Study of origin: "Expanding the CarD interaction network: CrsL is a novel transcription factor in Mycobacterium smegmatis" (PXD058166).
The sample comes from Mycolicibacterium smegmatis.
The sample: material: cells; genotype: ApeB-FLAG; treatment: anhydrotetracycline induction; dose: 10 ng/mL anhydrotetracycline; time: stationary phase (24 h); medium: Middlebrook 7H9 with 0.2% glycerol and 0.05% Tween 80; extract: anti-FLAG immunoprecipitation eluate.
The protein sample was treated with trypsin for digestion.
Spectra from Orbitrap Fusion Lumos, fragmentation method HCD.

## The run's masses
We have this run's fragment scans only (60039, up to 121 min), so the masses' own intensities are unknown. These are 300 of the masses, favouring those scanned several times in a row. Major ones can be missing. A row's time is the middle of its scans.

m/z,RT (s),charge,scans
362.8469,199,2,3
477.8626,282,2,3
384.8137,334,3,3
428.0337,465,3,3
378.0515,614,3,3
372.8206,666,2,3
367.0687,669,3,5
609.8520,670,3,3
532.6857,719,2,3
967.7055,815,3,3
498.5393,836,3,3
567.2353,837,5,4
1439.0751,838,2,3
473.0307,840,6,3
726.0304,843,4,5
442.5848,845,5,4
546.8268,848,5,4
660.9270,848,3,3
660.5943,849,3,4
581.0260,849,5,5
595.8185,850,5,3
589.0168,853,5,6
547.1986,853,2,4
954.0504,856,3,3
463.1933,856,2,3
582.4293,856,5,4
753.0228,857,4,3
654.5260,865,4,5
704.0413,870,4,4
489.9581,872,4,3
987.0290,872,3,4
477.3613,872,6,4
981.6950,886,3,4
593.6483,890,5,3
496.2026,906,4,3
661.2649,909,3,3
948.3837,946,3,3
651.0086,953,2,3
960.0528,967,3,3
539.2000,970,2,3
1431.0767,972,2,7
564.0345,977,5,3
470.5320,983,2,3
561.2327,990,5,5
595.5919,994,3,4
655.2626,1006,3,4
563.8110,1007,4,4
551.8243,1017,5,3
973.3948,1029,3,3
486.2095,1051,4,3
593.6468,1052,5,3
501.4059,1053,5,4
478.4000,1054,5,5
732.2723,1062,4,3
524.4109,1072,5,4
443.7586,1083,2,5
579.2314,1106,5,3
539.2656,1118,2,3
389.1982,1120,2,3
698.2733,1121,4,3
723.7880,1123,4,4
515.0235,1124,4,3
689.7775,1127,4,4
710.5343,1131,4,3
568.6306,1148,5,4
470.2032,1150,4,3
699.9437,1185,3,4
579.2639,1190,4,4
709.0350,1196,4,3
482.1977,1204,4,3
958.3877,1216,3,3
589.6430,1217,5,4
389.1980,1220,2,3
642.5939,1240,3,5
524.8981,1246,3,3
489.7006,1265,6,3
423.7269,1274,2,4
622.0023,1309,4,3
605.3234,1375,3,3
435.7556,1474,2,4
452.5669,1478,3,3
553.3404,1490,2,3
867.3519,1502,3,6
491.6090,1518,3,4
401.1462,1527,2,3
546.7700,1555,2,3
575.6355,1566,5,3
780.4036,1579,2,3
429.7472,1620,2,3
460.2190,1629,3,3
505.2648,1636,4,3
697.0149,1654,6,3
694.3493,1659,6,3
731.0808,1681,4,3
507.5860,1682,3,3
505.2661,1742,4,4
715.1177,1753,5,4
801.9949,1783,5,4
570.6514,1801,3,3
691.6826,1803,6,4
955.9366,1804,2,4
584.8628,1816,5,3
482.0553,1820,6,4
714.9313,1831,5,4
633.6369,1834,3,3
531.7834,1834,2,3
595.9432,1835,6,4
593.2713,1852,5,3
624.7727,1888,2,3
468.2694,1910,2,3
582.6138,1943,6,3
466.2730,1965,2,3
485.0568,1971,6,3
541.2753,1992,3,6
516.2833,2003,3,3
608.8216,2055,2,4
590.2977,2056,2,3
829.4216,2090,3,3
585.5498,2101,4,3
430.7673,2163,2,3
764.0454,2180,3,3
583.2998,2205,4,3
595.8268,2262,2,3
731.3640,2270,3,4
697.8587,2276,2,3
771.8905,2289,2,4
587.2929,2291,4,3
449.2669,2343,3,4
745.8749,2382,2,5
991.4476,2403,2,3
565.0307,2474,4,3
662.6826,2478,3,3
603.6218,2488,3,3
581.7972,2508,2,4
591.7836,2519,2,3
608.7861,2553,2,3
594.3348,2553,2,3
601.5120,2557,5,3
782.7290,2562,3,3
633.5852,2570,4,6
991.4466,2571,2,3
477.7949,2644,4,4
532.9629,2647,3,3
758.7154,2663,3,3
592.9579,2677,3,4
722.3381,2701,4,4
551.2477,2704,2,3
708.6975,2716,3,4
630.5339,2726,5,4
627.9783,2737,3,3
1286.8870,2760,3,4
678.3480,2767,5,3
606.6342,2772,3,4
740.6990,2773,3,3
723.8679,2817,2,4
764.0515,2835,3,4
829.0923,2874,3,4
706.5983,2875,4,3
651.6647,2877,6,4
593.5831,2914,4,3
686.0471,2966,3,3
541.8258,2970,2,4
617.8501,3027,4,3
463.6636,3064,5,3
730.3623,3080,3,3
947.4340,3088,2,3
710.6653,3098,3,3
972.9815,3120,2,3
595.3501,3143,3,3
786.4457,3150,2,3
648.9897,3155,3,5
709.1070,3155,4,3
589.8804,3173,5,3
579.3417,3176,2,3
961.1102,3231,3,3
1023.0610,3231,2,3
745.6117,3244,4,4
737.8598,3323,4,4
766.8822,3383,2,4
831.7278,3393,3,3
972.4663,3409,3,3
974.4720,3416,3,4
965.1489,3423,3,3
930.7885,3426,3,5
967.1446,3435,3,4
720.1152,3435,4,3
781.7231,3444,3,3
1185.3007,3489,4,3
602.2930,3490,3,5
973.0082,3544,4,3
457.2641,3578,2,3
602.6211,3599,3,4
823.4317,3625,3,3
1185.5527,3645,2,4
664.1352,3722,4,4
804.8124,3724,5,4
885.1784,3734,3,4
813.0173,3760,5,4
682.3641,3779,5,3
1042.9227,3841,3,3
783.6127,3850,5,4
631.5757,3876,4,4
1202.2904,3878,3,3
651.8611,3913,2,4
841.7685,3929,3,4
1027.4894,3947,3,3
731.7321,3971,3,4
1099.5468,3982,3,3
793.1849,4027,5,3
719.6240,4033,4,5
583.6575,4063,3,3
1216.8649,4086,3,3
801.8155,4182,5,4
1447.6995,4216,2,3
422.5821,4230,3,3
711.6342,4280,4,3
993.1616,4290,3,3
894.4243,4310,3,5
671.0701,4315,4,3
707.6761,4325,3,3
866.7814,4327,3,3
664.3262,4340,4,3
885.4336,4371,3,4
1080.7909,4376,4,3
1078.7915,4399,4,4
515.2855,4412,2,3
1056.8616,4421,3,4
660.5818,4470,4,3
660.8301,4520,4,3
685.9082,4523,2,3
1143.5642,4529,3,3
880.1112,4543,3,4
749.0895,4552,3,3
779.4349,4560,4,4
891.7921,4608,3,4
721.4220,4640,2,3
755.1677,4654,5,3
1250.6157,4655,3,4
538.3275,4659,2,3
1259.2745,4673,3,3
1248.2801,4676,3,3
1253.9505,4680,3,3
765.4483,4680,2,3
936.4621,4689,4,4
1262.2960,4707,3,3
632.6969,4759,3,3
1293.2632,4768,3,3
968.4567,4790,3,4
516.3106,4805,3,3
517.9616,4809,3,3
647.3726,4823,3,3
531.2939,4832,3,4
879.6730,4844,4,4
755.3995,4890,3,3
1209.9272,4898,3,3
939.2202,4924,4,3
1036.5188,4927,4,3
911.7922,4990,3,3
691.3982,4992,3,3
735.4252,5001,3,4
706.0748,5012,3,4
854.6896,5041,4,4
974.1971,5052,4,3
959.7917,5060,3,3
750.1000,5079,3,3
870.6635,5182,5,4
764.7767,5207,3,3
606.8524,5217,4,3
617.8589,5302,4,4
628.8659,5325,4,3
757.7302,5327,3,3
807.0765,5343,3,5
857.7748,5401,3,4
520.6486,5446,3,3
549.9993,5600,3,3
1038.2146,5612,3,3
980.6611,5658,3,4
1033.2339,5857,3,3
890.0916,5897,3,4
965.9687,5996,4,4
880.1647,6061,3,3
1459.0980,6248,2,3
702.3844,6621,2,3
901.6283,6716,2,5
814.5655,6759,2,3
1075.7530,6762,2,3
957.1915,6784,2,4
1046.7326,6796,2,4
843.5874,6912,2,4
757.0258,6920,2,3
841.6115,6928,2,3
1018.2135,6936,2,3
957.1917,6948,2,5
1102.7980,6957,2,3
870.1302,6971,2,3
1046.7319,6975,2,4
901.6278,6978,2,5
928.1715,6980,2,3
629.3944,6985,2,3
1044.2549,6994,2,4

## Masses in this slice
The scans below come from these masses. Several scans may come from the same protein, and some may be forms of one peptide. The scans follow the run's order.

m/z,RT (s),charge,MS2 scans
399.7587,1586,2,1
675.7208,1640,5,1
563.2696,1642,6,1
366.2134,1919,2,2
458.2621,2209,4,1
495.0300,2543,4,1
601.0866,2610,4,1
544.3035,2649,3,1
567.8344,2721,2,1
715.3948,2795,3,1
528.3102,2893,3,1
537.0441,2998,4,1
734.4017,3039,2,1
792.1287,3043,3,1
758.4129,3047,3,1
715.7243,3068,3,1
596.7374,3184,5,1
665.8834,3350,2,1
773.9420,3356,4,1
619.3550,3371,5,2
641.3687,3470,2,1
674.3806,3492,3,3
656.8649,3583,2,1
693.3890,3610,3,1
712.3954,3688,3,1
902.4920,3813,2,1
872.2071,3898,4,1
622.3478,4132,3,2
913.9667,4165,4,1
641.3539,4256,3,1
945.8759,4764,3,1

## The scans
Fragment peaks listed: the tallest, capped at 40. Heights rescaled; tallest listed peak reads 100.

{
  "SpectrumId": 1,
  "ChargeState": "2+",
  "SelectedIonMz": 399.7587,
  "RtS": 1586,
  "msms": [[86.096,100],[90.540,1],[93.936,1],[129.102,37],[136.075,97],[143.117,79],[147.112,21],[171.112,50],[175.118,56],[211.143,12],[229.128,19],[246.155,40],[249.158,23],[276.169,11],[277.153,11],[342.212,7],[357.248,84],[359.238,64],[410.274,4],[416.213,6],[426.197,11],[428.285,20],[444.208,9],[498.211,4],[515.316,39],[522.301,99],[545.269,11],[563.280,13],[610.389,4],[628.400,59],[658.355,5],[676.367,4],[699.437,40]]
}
Suggested sequence: VALSAPLK
Match probability: 0.99
Identified fragments: [(147.112, "y_1"), (357.248, "y_3"), (428.285, "y_4"), (515.316, "y_5"), (628.400, "y_6"), (699.437, "y_7"), (171.112, "b_2"), (129.102, "y_1-H2O"), (410.274, "y_4-H2O"), (249.158, "y_5-H2O++"), (610.389, "y_6-H2O"), (143.117, "a_2"), (211.143, "int(PL)"), (86.096, "L/I immonium")]
Probably co-isolated: FKGETIYLAR (3+), giving y_1 175.118, y_2 246.155, b_2 276.169, y_3 359.238, y_4 522.301, b_5 563.280, b_6 676.367

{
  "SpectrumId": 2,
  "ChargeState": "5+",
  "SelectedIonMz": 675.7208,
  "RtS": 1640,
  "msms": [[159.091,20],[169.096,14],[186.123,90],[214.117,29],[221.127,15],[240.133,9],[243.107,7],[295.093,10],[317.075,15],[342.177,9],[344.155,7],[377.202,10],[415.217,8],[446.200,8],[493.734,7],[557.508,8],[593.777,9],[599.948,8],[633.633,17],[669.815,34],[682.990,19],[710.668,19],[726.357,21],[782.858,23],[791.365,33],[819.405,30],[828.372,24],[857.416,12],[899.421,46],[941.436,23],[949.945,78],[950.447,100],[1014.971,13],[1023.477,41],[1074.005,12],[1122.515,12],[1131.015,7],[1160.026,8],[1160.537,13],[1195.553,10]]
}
Suggested sequence: NVQKSNWEAGNTFTC[+57.0215]SVLHEGLHNHHTEK
Match probability: 0.90
Identified fragments: [(377.202, "y_3"), (669.815, "y_11++"), (726.357, "y_12++"), (819.405, "y_14++"), (899.421, "y_15++"), (599.948, "y_15+++"), (949.945, "y_16++"), (633.633, "y_16+++"), (1023.477, "y_17++"), (1074.005, "y_18++"), (1131.015, "y_19++"), (214.117, "b_2"), (342.177, "b_3"), (857.416, "b_7"), (493.734, "b_8++"), (941.436, "y_16-NH3++"), (1014.971, "y_17-NH3++"), (1122.515, "y_19-NH3++"), (186.123, "a_2"), (243.107, "int(AGN)"), (344.155, "int(AGNT)"), (159.091, "W immonium"), (950.447, "y_16++ M+1")]

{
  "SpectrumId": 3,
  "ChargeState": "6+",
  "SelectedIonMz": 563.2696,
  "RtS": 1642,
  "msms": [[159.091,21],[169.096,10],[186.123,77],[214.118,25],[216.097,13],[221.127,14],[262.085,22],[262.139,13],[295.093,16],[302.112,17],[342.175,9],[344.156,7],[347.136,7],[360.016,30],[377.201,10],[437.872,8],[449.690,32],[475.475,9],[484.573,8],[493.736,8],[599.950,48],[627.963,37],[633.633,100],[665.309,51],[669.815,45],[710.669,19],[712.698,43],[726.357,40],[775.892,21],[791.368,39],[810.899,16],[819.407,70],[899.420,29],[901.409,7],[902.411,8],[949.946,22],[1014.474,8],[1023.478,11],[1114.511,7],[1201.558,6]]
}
The same neutral mass as scan 2, at another charge and at about the same time. Recurring here: scan 2's y_11++, y_12++, y_14++, y_15++, y_15+++, y_16++, y_16+++ and y_17++.
Suggested sequence: NVQKSNWEAGNTFTC[+57.0215]SVLHEGLHNHHTEK
Match probability: 0.99
Identified fragments: [(377.201, "y_3"), (902.411, "y_7"), (1201.558, "y_10"), (669.815, "y_11++"), (726.357, "y_12++"), (484.573, "y_12+++"), (775.892, "y_13++"), (819.407, "y_14++"), (899.420, "y_15++"), (599.950, "y_15+++"), (949.946, "y_16++"), (633.633, "y_16+++"), (1023.478, "y_17++"), (214.118, "b_2"), (342.175, "b_3"), (493.736, "b_8++"), (665.309, "b_12++"), (810.899, "y_14-NH3++"), (1014.474, "y_17-H2O++"), (186.123, "a_2"), (216.097, "int(NT)"), (262.085, "int(TC[+57.0215])"), (344.156, "int(AGNT)"), (347.136, "int(C[+57.0215]SV)"), (159.091, "W immonium")]

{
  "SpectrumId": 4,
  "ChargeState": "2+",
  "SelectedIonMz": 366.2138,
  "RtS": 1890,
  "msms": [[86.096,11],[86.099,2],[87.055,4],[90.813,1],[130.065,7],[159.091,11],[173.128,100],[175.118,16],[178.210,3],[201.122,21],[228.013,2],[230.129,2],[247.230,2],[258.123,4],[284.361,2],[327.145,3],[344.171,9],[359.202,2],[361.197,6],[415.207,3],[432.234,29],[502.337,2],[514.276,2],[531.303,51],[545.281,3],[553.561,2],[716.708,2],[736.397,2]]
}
Suggested sequence: unassigned

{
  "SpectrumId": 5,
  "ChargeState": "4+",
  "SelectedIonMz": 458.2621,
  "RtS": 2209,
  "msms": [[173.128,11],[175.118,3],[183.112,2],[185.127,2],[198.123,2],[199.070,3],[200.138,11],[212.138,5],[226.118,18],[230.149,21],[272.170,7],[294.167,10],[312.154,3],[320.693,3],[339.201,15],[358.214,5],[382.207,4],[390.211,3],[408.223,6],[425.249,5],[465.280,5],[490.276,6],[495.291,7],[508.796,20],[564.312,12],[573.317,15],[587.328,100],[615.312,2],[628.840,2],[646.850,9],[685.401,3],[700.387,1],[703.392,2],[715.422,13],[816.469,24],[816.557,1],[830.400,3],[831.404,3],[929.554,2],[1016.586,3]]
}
Suggested sequence: AKPQLFESITKPAFPR
Match probability: 0.99
Identified fragments: [(175.118, "y_1"), (272.170, "y_2"), (490.276, "y_4"), (587.328, "y_5"), (294.167, "y_5++"), (715.422, "y_6"), (358.214, "y_6++"), (816.469, "y_7"), (929.554, "y_8"), (465.280, "y_8++"), (1016.586, "y_9"), (508.796, "y_9++"), (573.317, "y_10++"), (646.850, "y_11++"), (703.392, "y_12++"), (200.138, "b_2"), (425.249, "b_4"), (685.401, "b_6"), (564.312, "y_10-H2O++"), (183.112, "b_2-NH3"), (408.223, "b_4-NH3"), (198.123, "int(PQ-CO)"), (212.138, "int(TK-H2O)"), (226.118, "int(PQ)"), (230.149, "int(TK)"), (339.201, "int(PQL)"), (615.312, "int(PQLFE)")]

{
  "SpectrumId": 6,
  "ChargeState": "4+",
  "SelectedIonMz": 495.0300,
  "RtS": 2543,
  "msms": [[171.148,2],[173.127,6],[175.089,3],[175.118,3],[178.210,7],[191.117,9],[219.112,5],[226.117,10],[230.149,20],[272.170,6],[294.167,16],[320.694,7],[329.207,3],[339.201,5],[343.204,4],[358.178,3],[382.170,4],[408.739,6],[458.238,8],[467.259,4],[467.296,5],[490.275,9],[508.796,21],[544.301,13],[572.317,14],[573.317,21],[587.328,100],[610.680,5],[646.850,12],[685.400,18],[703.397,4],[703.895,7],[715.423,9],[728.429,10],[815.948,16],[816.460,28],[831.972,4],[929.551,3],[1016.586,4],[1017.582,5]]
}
Against scan 5, the neutral mass is about 147.07 Da heavier. The peaks in common include that scan's y_5++, y_6, y_8, y_9, y_9++, y_10++, y_11++ and y_12++. Moved by the same mass: scan 5's b_4 to 572.317 (b_5 here).
Suggested sequence: FAKPQLFESITKPAFPR
Match probability: 0.99
Identified fragments: [(175.118, "y_1"), (272.170, "y_2"), (490.275, "y_4"), (587.328, "y_5"), (294.167, "y_5++"), (715.423, "y_6"), (408.739, "y_7++"), (929.551, "y_8"), (1016.586, "y_9"), (508.796, "y_9++"), (573.317, "y_10++"), (646.850, "y_11++"), (703.397, "y_12++"), (815.948, "y_14++"), (544.301, "y_14+++"), (610.680, "y_16+++"), (219.112, "b_2"), (572.317, "b_5"), (685.400, "b_6"), (343.204, "b_6++"), (191.117, "a_2"), (226.117, "int(PQ)"), (230.149, "int(TK)"), (339.201, "int(PQL)"), (467.296, "int(KPQL)"), (703.895, "y_12++ M+1"), (1017.582, "y_9 M+1")]

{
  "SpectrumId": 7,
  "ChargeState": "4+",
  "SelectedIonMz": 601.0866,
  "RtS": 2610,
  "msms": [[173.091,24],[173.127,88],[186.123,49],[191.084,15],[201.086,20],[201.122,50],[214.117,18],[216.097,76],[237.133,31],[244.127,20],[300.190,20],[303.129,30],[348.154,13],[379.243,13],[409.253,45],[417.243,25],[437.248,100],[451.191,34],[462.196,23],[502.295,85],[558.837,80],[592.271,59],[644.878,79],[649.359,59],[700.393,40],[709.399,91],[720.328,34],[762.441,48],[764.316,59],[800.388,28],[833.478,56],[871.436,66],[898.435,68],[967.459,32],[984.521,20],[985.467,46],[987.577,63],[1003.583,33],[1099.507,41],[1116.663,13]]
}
Suggested sequence: KHIYTNGGIETALGLALSASKTR
Match probability: 0.90
Identified fragments: [(649.359, "y_6"), (762.441, "y_7"), (833.478, "y_8"), (417.243, "y_8++"), (1003.583, "y_10"), (502.295, "y_10++"), (1116.663, "y_11"), (558.837, "y_11++"), (644.878, "y_13++"), (709.399, "y_14++"), (379.243, "b_3"), (871.436, "b_8"), (984.521, "b_9"), (700.393, "y_14-H2O++")]

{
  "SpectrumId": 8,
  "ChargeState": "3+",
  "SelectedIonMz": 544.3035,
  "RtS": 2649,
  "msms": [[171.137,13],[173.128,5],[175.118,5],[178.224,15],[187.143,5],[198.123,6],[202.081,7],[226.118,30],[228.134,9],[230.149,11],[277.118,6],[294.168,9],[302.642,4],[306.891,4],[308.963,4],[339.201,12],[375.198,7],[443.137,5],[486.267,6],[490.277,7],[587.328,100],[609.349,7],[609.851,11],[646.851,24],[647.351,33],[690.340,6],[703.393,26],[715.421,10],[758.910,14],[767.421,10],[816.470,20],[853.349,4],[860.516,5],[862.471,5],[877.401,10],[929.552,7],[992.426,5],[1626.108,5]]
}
Against scan 5, the neutral mass is about 199.13 Da lighter. Recurring here: that scan's y_4, y_5, y_5++, y_6, y_7, y_8, y_11++ and y_12++. Moved by the same mass: scan 5's b_4 to 226.118 (b_2 here), b_6 to 486.267 (b_4 here).
Suggested sequence: PQLFESITKPAFPR
Match probability: 0.99
Identified fragments: [(175.118, "y_1"), (490.277, "y_4"), (587.328, "y_5"), (294.168, "y_5++"), (715.421, "y_6"), (816.470, "y_7"), (929.552, "y_8"), (646.851, "y_11++"), (703.393, "y_12++"), (767.421, "y_13++"), (226.118, "b_2"), (339.201, "b_3"), (486.267, "b_4"), (758.910, "y_13-NH3++"), (198.123, "a_2"), (230.149, "int(TK)"), (277.118, "int(FE)"), (647.351, "y_11++ M+1")]

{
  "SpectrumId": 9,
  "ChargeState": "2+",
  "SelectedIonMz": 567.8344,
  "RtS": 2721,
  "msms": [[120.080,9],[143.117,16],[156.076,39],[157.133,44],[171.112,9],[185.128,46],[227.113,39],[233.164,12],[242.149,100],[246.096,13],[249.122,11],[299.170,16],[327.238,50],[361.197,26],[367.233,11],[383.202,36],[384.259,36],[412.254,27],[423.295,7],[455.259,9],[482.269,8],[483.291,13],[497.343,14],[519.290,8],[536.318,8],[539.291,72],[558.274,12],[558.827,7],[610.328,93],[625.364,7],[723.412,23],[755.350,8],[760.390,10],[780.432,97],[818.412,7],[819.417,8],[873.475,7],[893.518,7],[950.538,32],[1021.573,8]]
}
Suggested sequence: LAGLGLAGVGVAH
Match probability: 0.99
Identified fragments: [(156.076, "y_1"), (227.113, "y_2"), (383.202, "y_4"), (482.269, "y_5"), (539.291, "y_6"), (610.328, "y_7"), (723.412, "y_8"), (780.432, "y_9"), (893.518, "y_10"), (950.538, "y_11"), (1021.573, "y_12"), (185.128, "b_2"), (242.149, "b_3"), (412.254, "b_5"), (157.133, "a_2"), (384.259, "a_5"), (558.827, "parent-H2O++"), (143.117, "int(GL-CO)"), (171.112, "int(GL)"), (299.170, "int(AGLG)")]

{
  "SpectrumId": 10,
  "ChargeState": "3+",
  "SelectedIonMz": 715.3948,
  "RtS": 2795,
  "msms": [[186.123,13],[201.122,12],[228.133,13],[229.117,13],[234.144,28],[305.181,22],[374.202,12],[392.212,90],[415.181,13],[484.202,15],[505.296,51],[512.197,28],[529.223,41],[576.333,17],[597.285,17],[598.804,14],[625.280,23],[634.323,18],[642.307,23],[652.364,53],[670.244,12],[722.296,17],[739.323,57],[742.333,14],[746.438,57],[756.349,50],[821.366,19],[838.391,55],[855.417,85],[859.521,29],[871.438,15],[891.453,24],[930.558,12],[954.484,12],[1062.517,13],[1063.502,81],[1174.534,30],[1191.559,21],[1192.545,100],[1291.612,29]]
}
Compared with scan 7, this peptide measures about 257.15 Da lighter. Recurring here: that scan's b_8. Moved by the same mass: that scan's y_6 to 392.212 (y_4 here), y_7 to 505.296 (y_5 here), y_8 to 576.333 (y_6 here), y_10 to 746.438 (y_8 here), y_11 to 859.521 (y_9 here).
Suggested sequence: KHIYTNGGIETALGLALSASK
Match probability: 0.90
Identified fragments: [(234.144, "y_2"), (305.181, "y_3"), (392.212, "y_4"), (505.296, "y_5"), (576.333, "y_6"), (746.438, "y_8"), (859.521, "y_9"), (930.558, "y_10"), (871.438, "b_8"), (374.202, "y_4-H2O"), (598.804, "b_11-H2O++"), (634.323, "b_12-H2O++"), (228.133, "int(GGI)")]

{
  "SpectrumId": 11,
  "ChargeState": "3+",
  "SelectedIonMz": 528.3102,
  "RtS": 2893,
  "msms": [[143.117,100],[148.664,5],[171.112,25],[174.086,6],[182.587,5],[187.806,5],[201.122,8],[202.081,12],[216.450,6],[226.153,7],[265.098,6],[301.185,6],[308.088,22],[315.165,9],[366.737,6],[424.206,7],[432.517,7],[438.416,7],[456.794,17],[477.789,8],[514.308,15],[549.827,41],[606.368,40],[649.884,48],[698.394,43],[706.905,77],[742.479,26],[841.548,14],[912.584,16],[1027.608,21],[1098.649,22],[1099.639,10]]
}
Suggested sequence: GLNSLADAVKVTLGPK
Match probability: 0.99
Identified fragments: [(301.185, "y_3"), (742.479, "y_7"), (841.548, "y_8"), (912.584, "y_9"), (456.794, "y_9++"), (1027.608, "y_10"), (514.308, "y_10++"), (1098.649, "y_11"), (549.827, "y_11++"), (606.368, "y_12++"), (649.884, "y_13++"), (706.905, "y_14++"), (171.112, "b_2"), (226.153, "y_2-H2O"), (698.394, "y_14-NH3++"), (143.117, "a_2"), (174.086, "int(NS-CO)"), (201.122, "int(SL)"), (202.081, "int(NS)"), (315.165, "int(LNS)")]

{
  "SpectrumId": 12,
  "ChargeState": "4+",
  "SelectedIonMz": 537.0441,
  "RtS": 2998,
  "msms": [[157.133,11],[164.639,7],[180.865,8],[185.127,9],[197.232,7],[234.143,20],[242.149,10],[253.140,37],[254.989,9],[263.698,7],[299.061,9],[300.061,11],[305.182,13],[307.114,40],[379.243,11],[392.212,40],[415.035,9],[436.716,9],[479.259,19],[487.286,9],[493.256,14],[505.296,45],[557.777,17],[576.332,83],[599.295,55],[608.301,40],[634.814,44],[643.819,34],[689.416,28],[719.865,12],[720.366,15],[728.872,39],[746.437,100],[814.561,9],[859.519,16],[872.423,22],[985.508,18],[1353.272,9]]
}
Relative to scan 10, the neutral mass is about 0.98 Da heavier. Shared peaks include scan 10's y_2, y_3, y_4, y_5, y_6, y_8 and y_9. Moved by the same mass: scan 10's b_8 to 872.423.
Suggested sequence: KHIYTN[+0.9840]GGIETALGLALSASK
Match probability: 0.90
Identified fragments: [(234.143, "y_2"), (305.182, "y_3"), (392.212, "y_4"), (505.296, "y_5"), (576.332, "y_6"), (689.416, "y_7"), (746.437, "y_8"), (859.519, "y_9"), (379.243, "b_3"), (872.423, "b_8"), (436.716, "b_8++"), (985.508, "b_9"), (493.256, "b_9++"), (557.777, "b_10++"), (608.301, "b_11++"), (643.819, "b_12++"), (728.872, "b_14++"), (487.286, "y_5-H2O"), (599.295, "b_11-H2O++"), (634.814, "b_12-H2O++"), (719.865, "b_14-H2O++"), (720.366, "b_14-NH3++"), (157.133, "int(AL-CO)"), (185.127, "int(AL)"), (242.149, "int(ALG)")]

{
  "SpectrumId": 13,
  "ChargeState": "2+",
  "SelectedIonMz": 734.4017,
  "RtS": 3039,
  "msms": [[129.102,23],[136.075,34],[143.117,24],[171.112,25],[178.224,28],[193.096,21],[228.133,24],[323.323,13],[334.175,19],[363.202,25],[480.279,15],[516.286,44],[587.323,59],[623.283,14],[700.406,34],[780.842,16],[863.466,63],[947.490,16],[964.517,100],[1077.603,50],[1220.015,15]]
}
Suggested sequence: AVGYLTYLAGNAVR
Match probability: 0.99
Identified fragments: [(516.286, "y_5"), (587.323, "y_6"), (700.406, "y_7"), (863.466, "y_8"), (964.517, "y_9"), (1077.603, "y_10"), (171.112, "b_2"), (228.133, "b_3"), (947.490, "y_9-NH3"), (143.117, "a_2"), (334.175, "int(GYL)"), (136.075, "Y immonium")]

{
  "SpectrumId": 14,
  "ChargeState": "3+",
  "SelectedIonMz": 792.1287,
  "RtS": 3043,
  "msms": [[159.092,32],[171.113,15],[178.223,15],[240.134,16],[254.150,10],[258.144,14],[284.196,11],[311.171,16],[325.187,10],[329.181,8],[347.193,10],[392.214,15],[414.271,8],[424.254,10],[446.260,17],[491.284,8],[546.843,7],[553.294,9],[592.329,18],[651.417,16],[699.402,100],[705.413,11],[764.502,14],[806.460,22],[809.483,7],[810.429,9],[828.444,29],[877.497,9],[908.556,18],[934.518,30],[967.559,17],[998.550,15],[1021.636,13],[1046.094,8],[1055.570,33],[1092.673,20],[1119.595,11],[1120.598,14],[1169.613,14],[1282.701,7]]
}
Suggested sequence: VALSAPLKQIALNGGLEPGVVAEK
Match probability: 0.99
Identified fragments: [(347.193, "y_3"), (446.260, "y_4"), (699.402, "y_7"), (828.444, "y_8"), (998.550, "y_10"), (1055.570, "y_11"), (1169.613, "y_12"), (1282.701, "y_13"), (1046.094, "y_21++"), (171.113, "b_2"), (284.196, "b_3"), (908.556, "b_9"), (1021.636, "b_10"), (1092.673, "b_11"), (546.843, "b_11++"), (258.144, "y_2-H2O"), (329.181, "y_3-H2O"), (810.429, "y_8-H2O"), (424.254, "b_5-H2O"), (254.150, "int(PGV)"), (553.294, "int(PGVVAE)"), (651.417, "int(PLKQIA)")]

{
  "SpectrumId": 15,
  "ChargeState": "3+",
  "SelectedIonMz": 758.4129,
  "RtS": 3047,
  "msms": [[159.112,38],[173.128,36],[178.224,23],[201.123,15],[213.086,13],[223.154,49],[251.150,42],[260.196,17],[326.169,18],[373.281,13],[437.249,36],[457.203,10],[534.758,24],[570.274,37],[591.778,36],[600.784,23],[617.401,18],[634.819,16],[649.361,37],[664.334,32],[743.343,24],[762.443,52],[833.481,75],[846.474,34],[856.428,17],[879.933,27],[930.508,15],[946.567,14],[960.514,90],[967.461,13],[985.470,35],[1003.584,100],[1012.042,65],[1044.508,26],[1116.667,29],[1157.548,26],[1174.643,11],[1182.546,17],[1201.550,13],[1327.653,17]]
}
Relative to scan 7, the neutral mass is about 128.10 Da lighter. Shared peaks include that scan's y_6, y_7, y_8, y_10 and y_11. Moved by the same mass: scan 7's b_3 to 251.150 (b_2 here), b_8 to 743.343 (b_7 here), b_9 to 856.428 (b_8 here).
Suggested sequence: HIYTNGGIETALGLALSASKTR
Match probability: 0.99
Identified fragments: [(649.361, "y_6"), (762.443, "y_7"), (833.481, "y_8"), (946.567, "y_9"), (1003.584, "y_10"), (1116.667, "y_11"), (930.508, "y_19++"), (1012.042, "y_20++"), (251.150, "b_2"), (743.343, "b_7"), (856.428, "b_8"), (985.470, "b_9"), (1157.548, "b_11"), (1327.653, "b_13"), (664.334, "b_13++"), (967.461, "b_9-H2O"), (534.758, "b_10-H2O++"), (570.274, "b_11-H2O++"), (223.154, "a_2"), (173.128, "int(LS-CO)"), (201.123, "int(LS)")]

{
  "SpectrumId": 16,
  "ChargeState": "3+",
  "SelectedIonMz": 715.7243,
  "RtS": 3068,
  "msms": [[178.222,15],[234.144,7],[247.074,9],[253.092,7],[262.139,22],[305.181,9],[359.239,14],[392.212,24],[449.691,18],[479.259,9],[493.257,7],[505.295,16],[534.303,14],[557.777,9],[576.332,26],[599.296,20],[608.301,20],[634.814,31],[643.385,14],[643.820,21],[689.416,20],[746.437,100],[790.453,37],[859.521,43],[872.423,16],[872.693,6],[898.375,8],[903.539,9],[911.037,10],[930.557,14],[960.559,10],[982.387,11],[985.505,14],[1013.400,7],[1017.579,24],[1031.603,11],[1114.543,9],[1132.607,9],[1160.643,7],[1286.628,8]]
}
The same neutral mass as scan 12, in a different charge state. Recurring here: scan 12's y_2, y_3, y_4, y_5, y_6, y_7, y_8 and y_9.
Suggested sequence: KHIYTN[+0.9840]GGIETALGLALSASK
Match probability: 0.85
Identified fragments: [(234.144, "y_2"), (305.181, "y_3"), (392.212, "y_4"), (505.295, "y_5"), (576.332, "y_6"), (689.416, "y_7"), (746.437, "y_8"), (859.521, "y_9"), (930.557, "y_10"), (1031.603, "y_11"), (1160.643, "y_12"), (872.423, "b_8"), (985.505, "b_9"), (493.257, "b_9++"), (1114.543, "b_10"), (557.777, "b_10++"), (608.301, "b_11++"), (1286.628, "b_12"), (643.820, "b_12++"), (599.296, "b_11-H2O++"), (634.814, "b_12-H2O++")]

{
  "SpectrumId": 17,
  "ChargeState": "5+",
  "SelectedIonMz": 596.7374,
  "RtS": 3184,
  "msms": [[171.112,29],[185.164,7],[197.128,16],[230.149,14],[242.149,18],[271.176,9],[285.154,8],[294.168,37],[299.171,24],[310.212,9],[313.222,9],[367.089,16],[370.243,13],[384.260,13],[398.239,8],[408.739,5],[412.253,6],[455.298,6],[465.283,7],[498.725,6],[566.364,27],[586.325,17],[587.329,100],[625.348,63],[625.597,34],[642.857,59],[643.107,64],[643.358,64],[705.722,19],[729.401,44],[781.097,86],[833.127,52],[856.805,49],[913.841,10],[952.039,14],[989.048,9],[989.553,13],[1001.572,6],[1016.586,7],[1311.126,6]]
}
Against scan 6, the neutral mass is about 1002.56 Da heavier. The peaks in common include scan 6's y_5, y_5++, y_7++ and y_9.
Suggested sequence: AGLGLAGVGVAHFAKPQLFESITKPAFPR
Match probability: 0.90
Identified fragments: [(587.329, "y_5"), (294.168, "y_5++"), (408.739, "y_7++"), (465.283, "y_8++"), (1016.586, "y_9"), (989.048, "y_17++"), (781.097, "y_21+++"), (833.127, "y_23+++"), (856.805, "y_24+++"), (242.149, "b_3"), (299.171, "b_4"), (412.253, "b_5"), (271.176, "a_4"), (384.260, "a_5"), (285.154, "int(AGVG)"), (398.239, "int(TKPA)"), (989.553, "y_17++ M+1")]

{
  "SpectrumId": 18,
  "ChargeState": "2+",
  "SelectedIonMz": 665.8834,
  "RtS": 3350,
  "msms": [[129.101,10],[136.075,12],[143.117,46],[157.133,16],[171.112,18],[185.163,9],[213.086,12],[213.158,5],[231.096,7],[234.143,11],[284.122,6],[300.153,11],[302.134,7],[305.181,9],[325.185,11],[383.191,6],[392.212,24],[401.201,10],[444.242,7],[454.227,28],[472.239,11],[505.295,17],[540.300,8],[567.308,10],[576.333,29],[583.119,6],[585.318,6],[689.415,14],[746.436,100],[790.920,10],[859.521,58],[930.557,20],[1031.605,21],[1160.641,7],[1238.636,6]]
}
Relative to scan 10, the neutral mass is about 813.41 Da lighter. Recurring here: scan 10's y_2, y_3, y_4, y_5, y_6, y_8, y_9 and y_10.
Suggested sequence: GIETALGLALSASK
Match probability: 0.99
Identified fragments: [(234.143, "y_2"), (305.181, "y_3"), (392.212, "y_4"), (505.295, "y_5"), (576.333, "y_6"), (689.415, "y_7"), (746.436, "y_8"), (859.521, "y_9"), (930.557, "y_10"), (1031.605, "y_11"), (1160.641, "y_12"), (171.112, "b_2"), (300.153, "b_3"), (401.201, "b_4"), (472.239, "b_5"), (585.318, "b_6"), (129.101, "y_1-H2O"), (383.191, "b_4-H2O"), (454.227, "b_5-H2O"), (567.308, "b_6-H2O"), (143.117, "a_2"), (444.242, "a_5"), (213.086, "int(ET-H2O)"), (231.096, "int(ET)"), (284.122, "int(ETA-H2O)"), (302.134, "int(ETA)")]

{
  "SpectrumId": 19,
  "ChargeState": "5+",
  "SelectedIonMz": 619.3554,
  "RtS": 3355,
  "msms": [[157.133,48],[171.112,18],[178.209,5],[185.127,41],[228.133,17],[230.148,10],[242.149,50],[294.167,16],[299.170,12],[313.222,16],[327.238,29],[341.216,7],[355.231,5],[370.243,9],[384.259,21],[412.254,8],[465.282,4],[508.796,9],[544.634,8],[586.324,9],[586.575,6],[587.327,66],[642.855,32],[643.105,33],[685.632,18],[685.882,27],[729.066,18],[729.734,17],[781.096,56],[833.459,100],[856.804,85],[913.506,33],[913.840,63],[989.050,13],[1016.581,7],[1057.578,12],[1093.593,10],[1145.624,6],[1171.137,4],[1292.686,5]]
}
Against scan 17, the neutral mass is about 113.09 Da heavier. Recurring here: scan 17's y_5, y_5++, y_8++, y_9, y_17++, y_21+++ and y_24+++. Shifted by that mass: scan 17's b_3 to 355.231 (b_4 here), b_4 to 412.254 (b_5 here).
Suggested sequence: LAGLGLAGVGVAHFAKPQLFESITKPAFPR
Match probability: 0.90
Identified fragments: [(587.327, "y_5"), (294.167, "y_5++"), (465.282, "y_8++"), (1016.581, "y_9"), (508.796, "y_9++"), (1145.624, "y_10"), (1292.686, "y_11"), (989.050, "y_17++"), (1057.578, "y_18++"), (729.066, "y_19+++"), (1171.137, "y_21++"), (781.096, "y_21+++"), (856.804, "y_24+++"), (913.506, "y_26+++"), (185.127, "b_2"), (242.149, "b_3"), (355.231, "b_4"), (412.254, "b_5"), (157.133, "a_2"), (327.238, "a_4"), (384.259, "a_5"), (171.112, "int(GL)"), (228.133, "int(GLG)"), (230.148, "int(TK)"), (299.170, "int(AGLG)"), (341.216, "int(GLGL)"), (913.840, "y_26+++ M+1")]

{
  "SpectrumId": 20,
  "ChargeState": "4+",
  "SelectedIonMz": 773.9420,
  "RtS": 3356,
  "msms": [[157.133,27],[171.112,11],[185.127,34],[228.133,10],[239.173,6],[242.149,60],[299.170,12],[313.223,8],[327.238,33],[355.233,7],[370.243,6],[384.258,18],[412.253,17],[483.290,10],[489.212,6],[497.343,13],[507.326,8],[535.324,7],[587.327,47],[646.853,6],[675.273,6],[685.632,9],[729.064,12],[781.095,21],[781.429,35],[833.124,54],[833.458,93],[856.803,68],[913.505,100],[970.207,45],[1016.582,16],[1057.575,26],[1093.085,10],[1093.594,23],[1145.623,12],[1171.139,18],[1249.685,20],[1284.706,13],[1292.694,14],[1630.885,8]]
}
Same neutral mass as scan 19, at another charge and at about the same time. The peaks in common include that scan's y_10, y_11, y_18++, y_19+++, y_21++, y_21+++, y_24+++ and y_26+++.
Suggested sequence: LAGLGLAGVGVAHFAKPQLFESITKPAFPR
Match probability: 0.90
Identified fragments: [(587.327, "y_5"), (1016.582, "y_9"), (1145.623, "y_10"), (1292.694, "y_11"), (646.853, "y_11++"), (1630.885, "y_14"), (1057.575, "y_18++"), (1093.085, "y_19++"), (729.064, "y_19+++"), (1171.139, "y_21++"), (781.095, "y_21+++"), (833.124, "y_23+++"), (1284.706, "y_24++"), (856.803, "y_24+++"), (913.505, "y_26+++"), (970.207, "y_28+++"), (185.127, "b_2"), (242.149, "b_3"), (355.233, "b_4"), (412.253, "b_5"), (507.326, "b_6-H2O"), (157.133, "a_2"), (327.238, "a_4"), (384.258, "a_5"), (171.112, "int(GL)"), (228.133, "int(GLG)"), (299.170, "int(AGLG)"), (781.429, "y_21+++ M+1"), (833.458, "y_23+++ M+1"), (1093.594, "y_19++ M+1")]

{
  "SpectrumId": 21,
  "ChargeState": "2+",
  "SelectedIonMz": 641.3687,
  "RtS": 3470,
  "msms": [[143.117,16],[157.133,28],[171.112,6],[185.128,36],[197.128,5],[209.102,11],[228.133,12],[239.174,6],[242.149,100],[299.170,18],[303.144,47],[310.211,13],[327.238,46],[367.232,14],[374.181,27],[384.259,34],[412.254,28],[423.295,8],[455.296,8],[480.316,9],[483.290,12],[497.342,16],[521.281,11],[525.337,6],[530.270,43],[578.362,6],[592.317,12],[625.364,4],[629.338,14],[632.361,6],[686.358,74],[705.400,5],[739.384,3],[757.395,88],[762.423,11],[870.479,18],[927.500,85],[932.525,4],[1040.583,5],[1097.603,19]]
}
Compared with scan 9, this peptide measures about 147.07 Da heavier. The peaks in common include scan 9's b_2, b_3 and b_5. Shifted by that mass: scan 9's y_1 to 303.144 (y_2 here), y_2 to 374.181 (y_3 here), y_4 to 530.270 (y_5 here), y_5 to 629.338 (y_6 here), y_6 to 686.358 (y_7 here).
Suggested sequence: LAGLGLAGVGVAHF
Match probability: 0.99
Identified fragments: [(303.144, "y_2"), (374.181, "y_3"), (530.270, "y_5"), (629.338, "y_6"), (686.358, "y_7"), (757.395, "y_8"), (870.479, "y_9"), (927.500, "y_10"), (1040.583, "y_11"), (1097.603, "y_12"), (185.128, "b_2"), (242.149, "b_3"), (412.254, "b_5"), (525.337, "b_6"), (578.362, "b_7-H2O"), (157.133, "a_2"), (384.259, "a_5"), (497.342, "a_6"), (632.361, "parent-H2O++"), (143.117, "int(GL-CO)"), (171.112, "int(GL)"), (209.102, "int(AH)"), (228.133, "int(GLG)"), (299.170, "int(AGLG)")]

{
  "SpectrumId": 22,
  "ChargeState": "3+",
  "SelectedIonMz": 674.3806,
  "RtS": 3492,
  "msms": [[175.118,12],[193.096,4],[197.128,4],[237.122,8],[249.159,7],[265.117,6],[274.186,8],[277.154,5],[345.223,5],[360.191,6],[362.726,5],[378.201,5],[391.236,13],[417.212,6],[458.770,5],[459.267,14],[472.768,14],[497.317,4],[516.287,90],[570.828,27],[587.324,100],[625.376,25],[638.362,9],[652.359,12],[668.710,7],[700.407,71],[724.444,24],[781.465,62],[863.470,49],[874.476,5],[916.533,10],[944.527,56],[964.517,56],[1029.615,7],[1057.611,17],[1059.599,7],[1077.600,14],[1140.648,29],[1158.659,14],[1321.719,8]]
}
Compared with scan 13, the neutral mass is about 553.33 Da heavier. Shared peaks include that scan's y_5, y_6, y_7, y_8, y_9 and y_10. Moved by the same mass: that scan's b_2 to 724.444 (b_8 here), b_3 to 781.465 (b_9 here).
Suggested sequence: RIGAVGAVGYLTYLAGNAVR
Match probability: 0.99
Identified fragments: [(175.118, "y_1"), (274.186, "y_2"), (345.223, "y_3"), (459.267, "y_4"), (516.287, "y_5"), (587.324, "y_6"), (700.407, "y_7"), (863.470, "y_8"), (964.517, "y_9"), (1077.600, "y_10"), (497.317, "b_5"), (625.376, "b_7"), (724.444, "b_8"), (362.726, "b_8++"), (781.465, "b_9"), (391.236, "b_9++"), (944.527, "b_10"), (472.768, "b_10++"), (1057.611, "b_11"), (1158.659, "b_12"), (1321.719, "b_13"), (874.476, "b_18++"), (1059.599, "y_10-H2O"), (1140.648, "b_12-H2O"), (570.828, "b_12-H2O++"), (652.359, "b_13-H2O++"), (916.533, "a_10"), (1029.615, "a_11"), (668.710, "parent-NH3+++"), (237.122, "int(TY-CO)"), (249.159, "int(YL-CO)"), (265.117, "int(TY)"), (277.154, "int(YL)"), (360.191, "int(YLT-H2O)"), (378.201, "int(YLT)")]

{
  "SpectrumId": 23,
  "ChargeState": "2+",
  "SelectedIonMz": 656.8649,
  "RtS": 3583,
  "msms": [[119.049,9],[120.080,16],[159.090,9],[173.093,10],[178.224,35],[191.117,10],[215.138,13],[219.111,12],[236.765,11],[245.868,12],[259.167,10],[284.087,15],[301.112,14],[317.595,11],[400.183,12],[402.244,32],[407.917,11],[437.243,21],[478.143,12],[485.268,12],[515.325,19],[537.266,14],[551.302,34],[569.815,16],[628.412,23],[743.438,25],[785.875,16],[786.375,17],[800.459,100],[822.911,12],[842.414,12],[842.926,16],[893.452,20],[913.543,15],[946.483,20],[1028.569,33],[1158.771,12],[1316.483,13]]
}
Suggested sequence: VGQDLGDLLGLGR
Match probability: 0.99
Identified fragments: [(402.244, "y_4"), (515.325, "y_5"), (628.412, "y_6"), (743.438, "y_7"), (800.459, "y_8"), (913.543, "y_9"), (1028.569, "y_10"), (400.183, "b_4"), (569.815, "y_11-H2O++"), (301.112, "int(GQD)")]

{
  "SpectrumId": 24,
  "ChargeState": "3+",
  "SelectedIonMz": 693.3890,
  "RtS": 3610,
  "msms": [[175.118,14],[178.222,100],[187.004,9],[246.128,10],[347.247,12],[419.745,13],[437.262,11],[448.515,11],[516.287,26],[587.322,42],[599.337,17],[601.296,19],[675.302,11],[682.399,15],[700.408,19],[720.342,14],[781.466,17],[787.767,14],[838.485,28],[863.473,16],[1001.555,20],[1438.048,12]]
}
Suggested sequence: [+57.0215]-RIGAVGAVGYLTYLAGNAVR
Match probability: 0.35
Identified fragments: [(175.118, "y_1"), (516.287, "y_5"), (587.322, "y_6"), (700.408, "y_7"), (863.473, "y_8"), (682.399, "b_7"), (781.466, "b_8"), (838.485, "b_9"), (419.745, "b_9++"), (1001.555, "b_10"), (437.262, "b_4-H2O"), (599.337, "b_12-H2O++")]

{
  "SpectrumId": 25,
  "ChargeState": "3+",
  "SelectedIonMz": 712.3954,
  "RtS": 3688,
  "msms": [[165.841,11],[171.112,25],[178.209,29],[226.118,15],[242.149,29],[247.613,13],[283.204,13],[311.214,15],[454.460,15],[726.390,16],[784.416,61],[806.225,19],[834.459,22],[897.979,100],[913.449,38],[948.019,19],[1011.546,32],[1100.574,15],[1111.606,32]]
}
Suggested sequence: IGAVGAVGYLTYLAGNAVRNR
Match probability: 0.90
Identified fragments: [(784.416, "y_14++"), (897.979, "y_17++"), (1011.546, "y_20++"), (171.112, "b_2"), (242.149, "b_3")]

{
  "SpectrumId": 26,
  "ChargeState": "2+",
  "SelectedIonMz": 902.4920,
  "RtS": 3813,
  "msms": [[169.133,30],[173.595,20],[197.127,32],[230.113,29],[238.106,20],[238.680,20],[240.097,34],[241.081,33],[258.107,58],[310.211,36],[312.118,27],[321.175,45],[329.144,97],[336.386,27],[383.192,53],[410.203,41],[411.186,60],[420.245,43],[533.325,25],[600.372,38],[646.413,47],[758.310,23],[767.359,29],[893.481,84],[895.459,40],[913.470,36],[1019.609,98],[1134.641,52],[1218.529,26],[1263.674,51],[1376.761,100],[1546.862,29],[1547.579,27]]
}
Suggested sequence: QEAVLEDPYILLVSSK
Match probability: 0.99
Identified fragments: [(321.175, "y_3"), (420.245, "y_4"), (533.325, "y_5"), (646.413, "y_6"), (1019.609, "y_9"), (1134.641, "y_10"), (1263.674, "y_11"), (1376.761, "y_12"), (1546.862, "y_14"), (258.107, "b_2"), (329.144, "b_3"), (240.097, "b_2-H2O"), (241.081, "b_2-NH3"), (312.118, "b_3-NH3"), (410.203, "b_4-H2O"), (411.186, "b_4-NH3"), (767.359, "b_7-H2O"), (230.113, "a_2"), (893.481, "parent-H2O++"), (600.372, "int(PYILL)")]

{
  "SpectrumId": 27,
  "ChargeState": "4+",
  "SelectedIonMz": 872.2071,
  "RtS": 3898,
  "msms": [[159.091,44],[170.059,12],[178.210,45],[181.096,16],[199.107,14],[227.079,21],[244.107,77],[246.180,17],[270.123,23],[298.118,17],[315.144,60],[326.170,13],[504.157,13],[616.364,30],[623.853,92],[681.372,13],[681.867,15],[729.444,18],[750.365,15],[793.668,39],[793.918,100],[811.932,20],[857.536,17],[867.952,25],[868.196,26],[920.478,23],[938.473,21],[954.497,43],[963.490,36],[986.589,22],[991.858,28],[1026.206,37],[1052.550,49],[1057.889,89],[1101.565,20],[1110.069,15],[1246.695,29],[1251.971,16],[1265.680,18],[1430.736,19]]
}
Suggested sequence: WGAPTITNDGVSIAKEIELEDPYEKIGAELVK
Match probability: 0.90
Identified fragments: [(246.180, "y_2"), (616.364, "y_6"), (729.444, "y_7"), (857.536, "y_8"), (986.589, "y_9"), (1246.695, "y_11"), (623.853, "y_11++"), (681.372, "y_12++"), (1265.680, "y_23++"), (920.478, "y_25+++"), (1430.736, "y_26++"), (991.858, "y_27+++"), (1057.889, "y_29+++"), (793.668, "y_29++++"), (244.107, "b_2"), (315.144, "b_3"), (793.918, "y_14-NH3++"), (867.952, "parent-NH3++++"), (181.096, "int(PT-H2O)"), (199.107, "int(PT)"), (159.091, "W immonium"), (681.867, "y_12++ M+1"), (868.196, "parent-NH3++++ M+1")]

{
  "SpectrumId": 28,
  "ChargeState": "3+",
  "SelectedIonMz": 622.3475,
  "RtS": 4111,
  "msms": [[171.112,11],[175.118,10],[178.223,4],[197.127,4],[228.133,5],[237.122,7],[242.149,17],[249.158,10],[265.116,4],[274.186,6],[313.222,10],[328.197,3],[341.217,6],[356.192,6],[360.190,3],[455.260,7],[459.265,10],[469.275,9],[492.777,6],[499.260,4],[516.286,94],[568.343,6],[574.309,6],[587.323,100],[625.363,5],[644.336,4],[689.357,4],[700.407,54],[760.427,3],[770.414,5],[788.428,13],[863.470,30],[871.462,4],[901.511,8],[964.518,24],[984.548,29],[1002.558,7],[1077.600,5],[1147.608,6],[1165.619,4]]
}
Compared with scan 22, the neutral mass is about 156.10 Da lighter. Shared peaks include scan 22's y_2, y_4, y_5, y_6, y_7, y_8, y_9 and y_10. Shifted by that mass: that scan's b_5 to 341.217 (b_4 here), b_7 to 469.275 (b_6 here), b_8 to 568.343 (b_7 here), b_9 to 625.363 (b_8 here), b_10 to 788.428 (b_9 here).
Suggested sequence: IGAVGAVGYLTYLAGNAVR
Match probability: 0.99
Identified fragments: [(175.118, "y_1"), (274.186, "y_2"), (459.265, "y_4"), (516.286, "y_5"), (587.323, "y_6"), (700.407, "y_7"), (863.470, "y_8"), (964.518, "y_9"), (1077.600, "y_10"), (171.112, "b_2"), (242.149, "b_3"), (341.217, "b_4"), (469.275, "b_6"), (568.343, "b_7"), (625.363, "b_8"), (788.428, "b_9"), (901.511, "b_10"), (1002.558, "b_11"), (1165.619, "b_12"), (328.197, "y_3-NH3"), (499.260, "y_5-NH3"), (770.414, "b_9-H2O"), (984.548, "b_11-H2O"), (1147.608, "b_12-H2O"), (313.222, "a_4"), (760.427, "a_9"), (228.133, "int(GAV)"), (237.122, "int(TY-CO)"), (265.116, "int(TY)"), (356.192, "int(LAGN)")]

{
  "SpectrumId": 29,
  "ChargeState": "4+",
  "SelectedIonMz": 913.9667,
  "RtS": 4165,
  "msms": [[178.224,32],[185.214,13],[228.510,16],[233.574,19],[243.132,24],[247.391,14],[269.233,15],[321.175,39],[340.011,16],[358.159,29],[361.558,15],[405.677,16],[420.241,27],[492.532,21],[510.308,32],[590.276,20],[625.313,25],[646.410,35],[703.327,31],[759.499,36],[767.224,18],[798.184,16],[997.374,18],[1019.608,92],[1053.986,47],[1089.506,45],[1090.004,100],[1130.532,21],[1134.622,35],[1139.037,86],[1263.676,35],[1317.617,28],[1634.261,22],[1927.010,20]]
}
Relative to scan 26, the neutral mass is about 1848.87 Da heavier. The peaks in common include scan 26's y_3, y_4, y_6, y_9 and y_11.
Suggested sequence: FDKGYISGYFVTDAERQEAVLEDPYILLVSSK
Match probability: 0.90
Identified fragments: [(321.175, "y_3"), (420.241, "y_4"), (646.410, "y_6"), (759.499, "y_7"), (1019.608, "y_9"), (510.308, "y_9++"), (1263.676, "y_11"), (1053.986, "b_18++"), (1089.506, "b_19++"), (1139.037, "b_20++"), (1317.617, "b_23++"), (1130.532, "b_20-NH3++"), (243.132, "int(LE)"), (358.159, "int(LED)"), (1090.004, "b_19++ M+1")]

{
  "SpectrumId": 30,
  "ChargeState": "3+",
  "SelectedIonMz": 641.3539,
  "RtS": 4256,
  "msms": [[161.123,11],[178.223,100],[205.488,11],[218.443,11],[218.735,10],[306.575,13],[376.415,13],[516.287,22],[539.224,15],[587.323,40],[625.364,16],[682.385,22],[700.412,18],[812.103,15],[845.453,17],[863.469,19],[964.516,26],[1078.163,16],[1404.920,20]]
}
Suggested sequence: [+57.0215]-IGAVGAVGYLTYLAGNAVR
Match probability: 0.35
Identified fragments: [(516.287, "y_5"), (587.323, "y_6"), (700.412, "y_7"), (863.469, "y_8"), (964.516, "y_9"), (625.364, "b_7"), (682.385, "b_8"), (845.453, "b_9")]

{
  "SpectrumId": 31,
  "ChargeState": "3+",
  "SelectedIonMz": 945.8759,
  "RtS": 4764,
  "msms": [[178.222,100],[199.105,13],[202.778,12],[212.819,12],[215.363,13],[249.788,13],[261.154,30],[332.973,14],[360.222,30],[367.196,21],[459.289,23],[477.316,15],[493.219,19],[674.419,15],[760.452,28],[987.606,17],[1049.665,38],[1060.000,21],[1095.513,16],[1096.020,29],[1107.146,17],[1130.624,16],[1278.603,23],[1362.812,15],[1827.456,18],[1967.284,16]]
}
Suggested sequence: VIQSGKPLLIIAEDVEGEALSTLVVNK
Match probability: 0.90
Identified fragments: [(261.154, "y_2"), (360.222, "y_3"), (459.289, "y_4"), (760.452, "y_7"), (1130.624, "y_11"), (1049.665, "b_10")]

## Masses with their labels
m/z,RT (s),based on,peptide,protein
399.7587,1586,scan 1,VALSAPLK,groEL2
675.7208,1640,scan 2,NVQKSNWEAGNTFTC[+57.0215]SVLHEGLHNHHTEK,-
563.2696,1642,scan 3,NVQKSNWEAGNTFTC[+57.0215]SVLHEGLHNHHTEK,-
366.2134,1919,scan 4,no label,-
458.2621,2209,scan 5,AKPQLFESITKPAFPR,DoxX family protein (I7G2G0)
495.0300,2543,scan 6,FAKPQLFESITKPAFPR,DoxX family protein (I7G2G0)
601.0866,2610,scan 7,KHIYTNGGIETALGLALSASKTR,DoxX family protein (I7G2G0)
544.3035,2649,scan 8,PQLFESITKPAFPR,DoxX family protein (I7G2G0)
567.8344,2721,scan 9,LAGLGLAGVGVAH,DoxX family protein (I7G2G0)
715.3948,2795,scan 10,KHIYTNGGIETALGLALSASK,DoxX family protein (I7G2G0)
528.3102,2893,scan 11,GLNSLADAVKVTLGPK,groEL2
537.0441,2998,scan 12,KHIYTN[+0.9840]GGIETALGLALSASK,DoxX family protein (I7G2G0)
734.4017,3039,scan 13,AVGYLTYLAGNAVR,DoxX family protein (I7G2G0)
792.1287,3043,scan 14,VALSAPLKQIALNGGLEPGVVAEK,groEL2
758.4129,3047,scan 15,HIYTNGGIETALGLALSASKTR,DoxX family protein (I7G2G0)
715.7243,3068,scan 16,KHIYTN[+0.9840]GGIETALGLALSASK,DoxX family protein (I7G2G0)
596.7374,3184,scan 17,AGLGLAGVGVAHFAKPQLFESITKPAFPR,DoxX family protein (I7G2G0)
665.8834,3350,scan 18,GIETALGLALSASK,DoxX family protein (I7G2G0)
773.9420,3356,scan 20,LAGLGLAGVGVAHFAKPQLFESITKPAFPR,DoxX family protein (I7G2G0)
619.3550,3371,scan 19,LAGLGLAGVGVAHFAKPQLFESITKPAFPR,DoxX family protein (I7G2G0)
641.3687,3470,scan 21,LAGLGLAGVGVAHF,DoxX family protein (I7G2G0)
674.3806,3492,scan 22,RIGAVGAVGYLTYLAGNAVR,DoxX family protein (I7G2G0)
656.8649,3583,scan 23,VGQDLGDLLGLGR,Uncharacterized protein (I7GAY8)
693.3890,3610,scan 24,[+57.0215]-RIGAVGAVGYLTYLAGNAVR (only a guess),"DoxX family protein (I7G2G0), if the peptide is right"
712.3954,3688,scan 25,IGAVGAVGYLTYLAGNAVRNR,DoxX family protein (I7G2G0)
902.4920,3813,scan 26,QEAVLEDPYILLVSSK,groEL2
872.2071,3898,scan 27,WGAPTITNDGVSIAKEIELEDPYEKIGAELVK,groEL2
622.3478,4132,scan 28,IGAVGAVGYLTYLAGNAVR,DoxX family protein (I7G2G0)
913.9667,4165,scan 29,FDKGYISGYFVTDAERQEAVLEDPYILLVSSK,groEL2
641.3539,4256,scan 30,[+57.0215]-IGAVGAVGYLTYLAGNAVR (only a guess),"DoxX family protein (I7G2G0), if the peptide is right"
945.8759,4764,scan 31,VIQSGKPLLIIAEDVEGEALSTLVVNK,groEL2

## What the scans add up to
- Scans 1, 11, 14, 26, 27, 29 and 31: 7 peptides of Chaperonin GroEL 2 (groEL2, A0QQU5). These scans cover residues 18-33, 43-74, 193-224, 238-264 and 442-465 of its 541 residues.
- Scans 5, 6, 7, 8, 9, 10, 12, 13, 15, 16, 17, 18, 19, 20, 21, 22, 25 and 28: 15 peptides of DoxX family protein (MSMEI_0796, I7G2G0). These scans cover residues 21-50 and 54-98 of its 98 residues. Scans 24 and 30 may belong here too.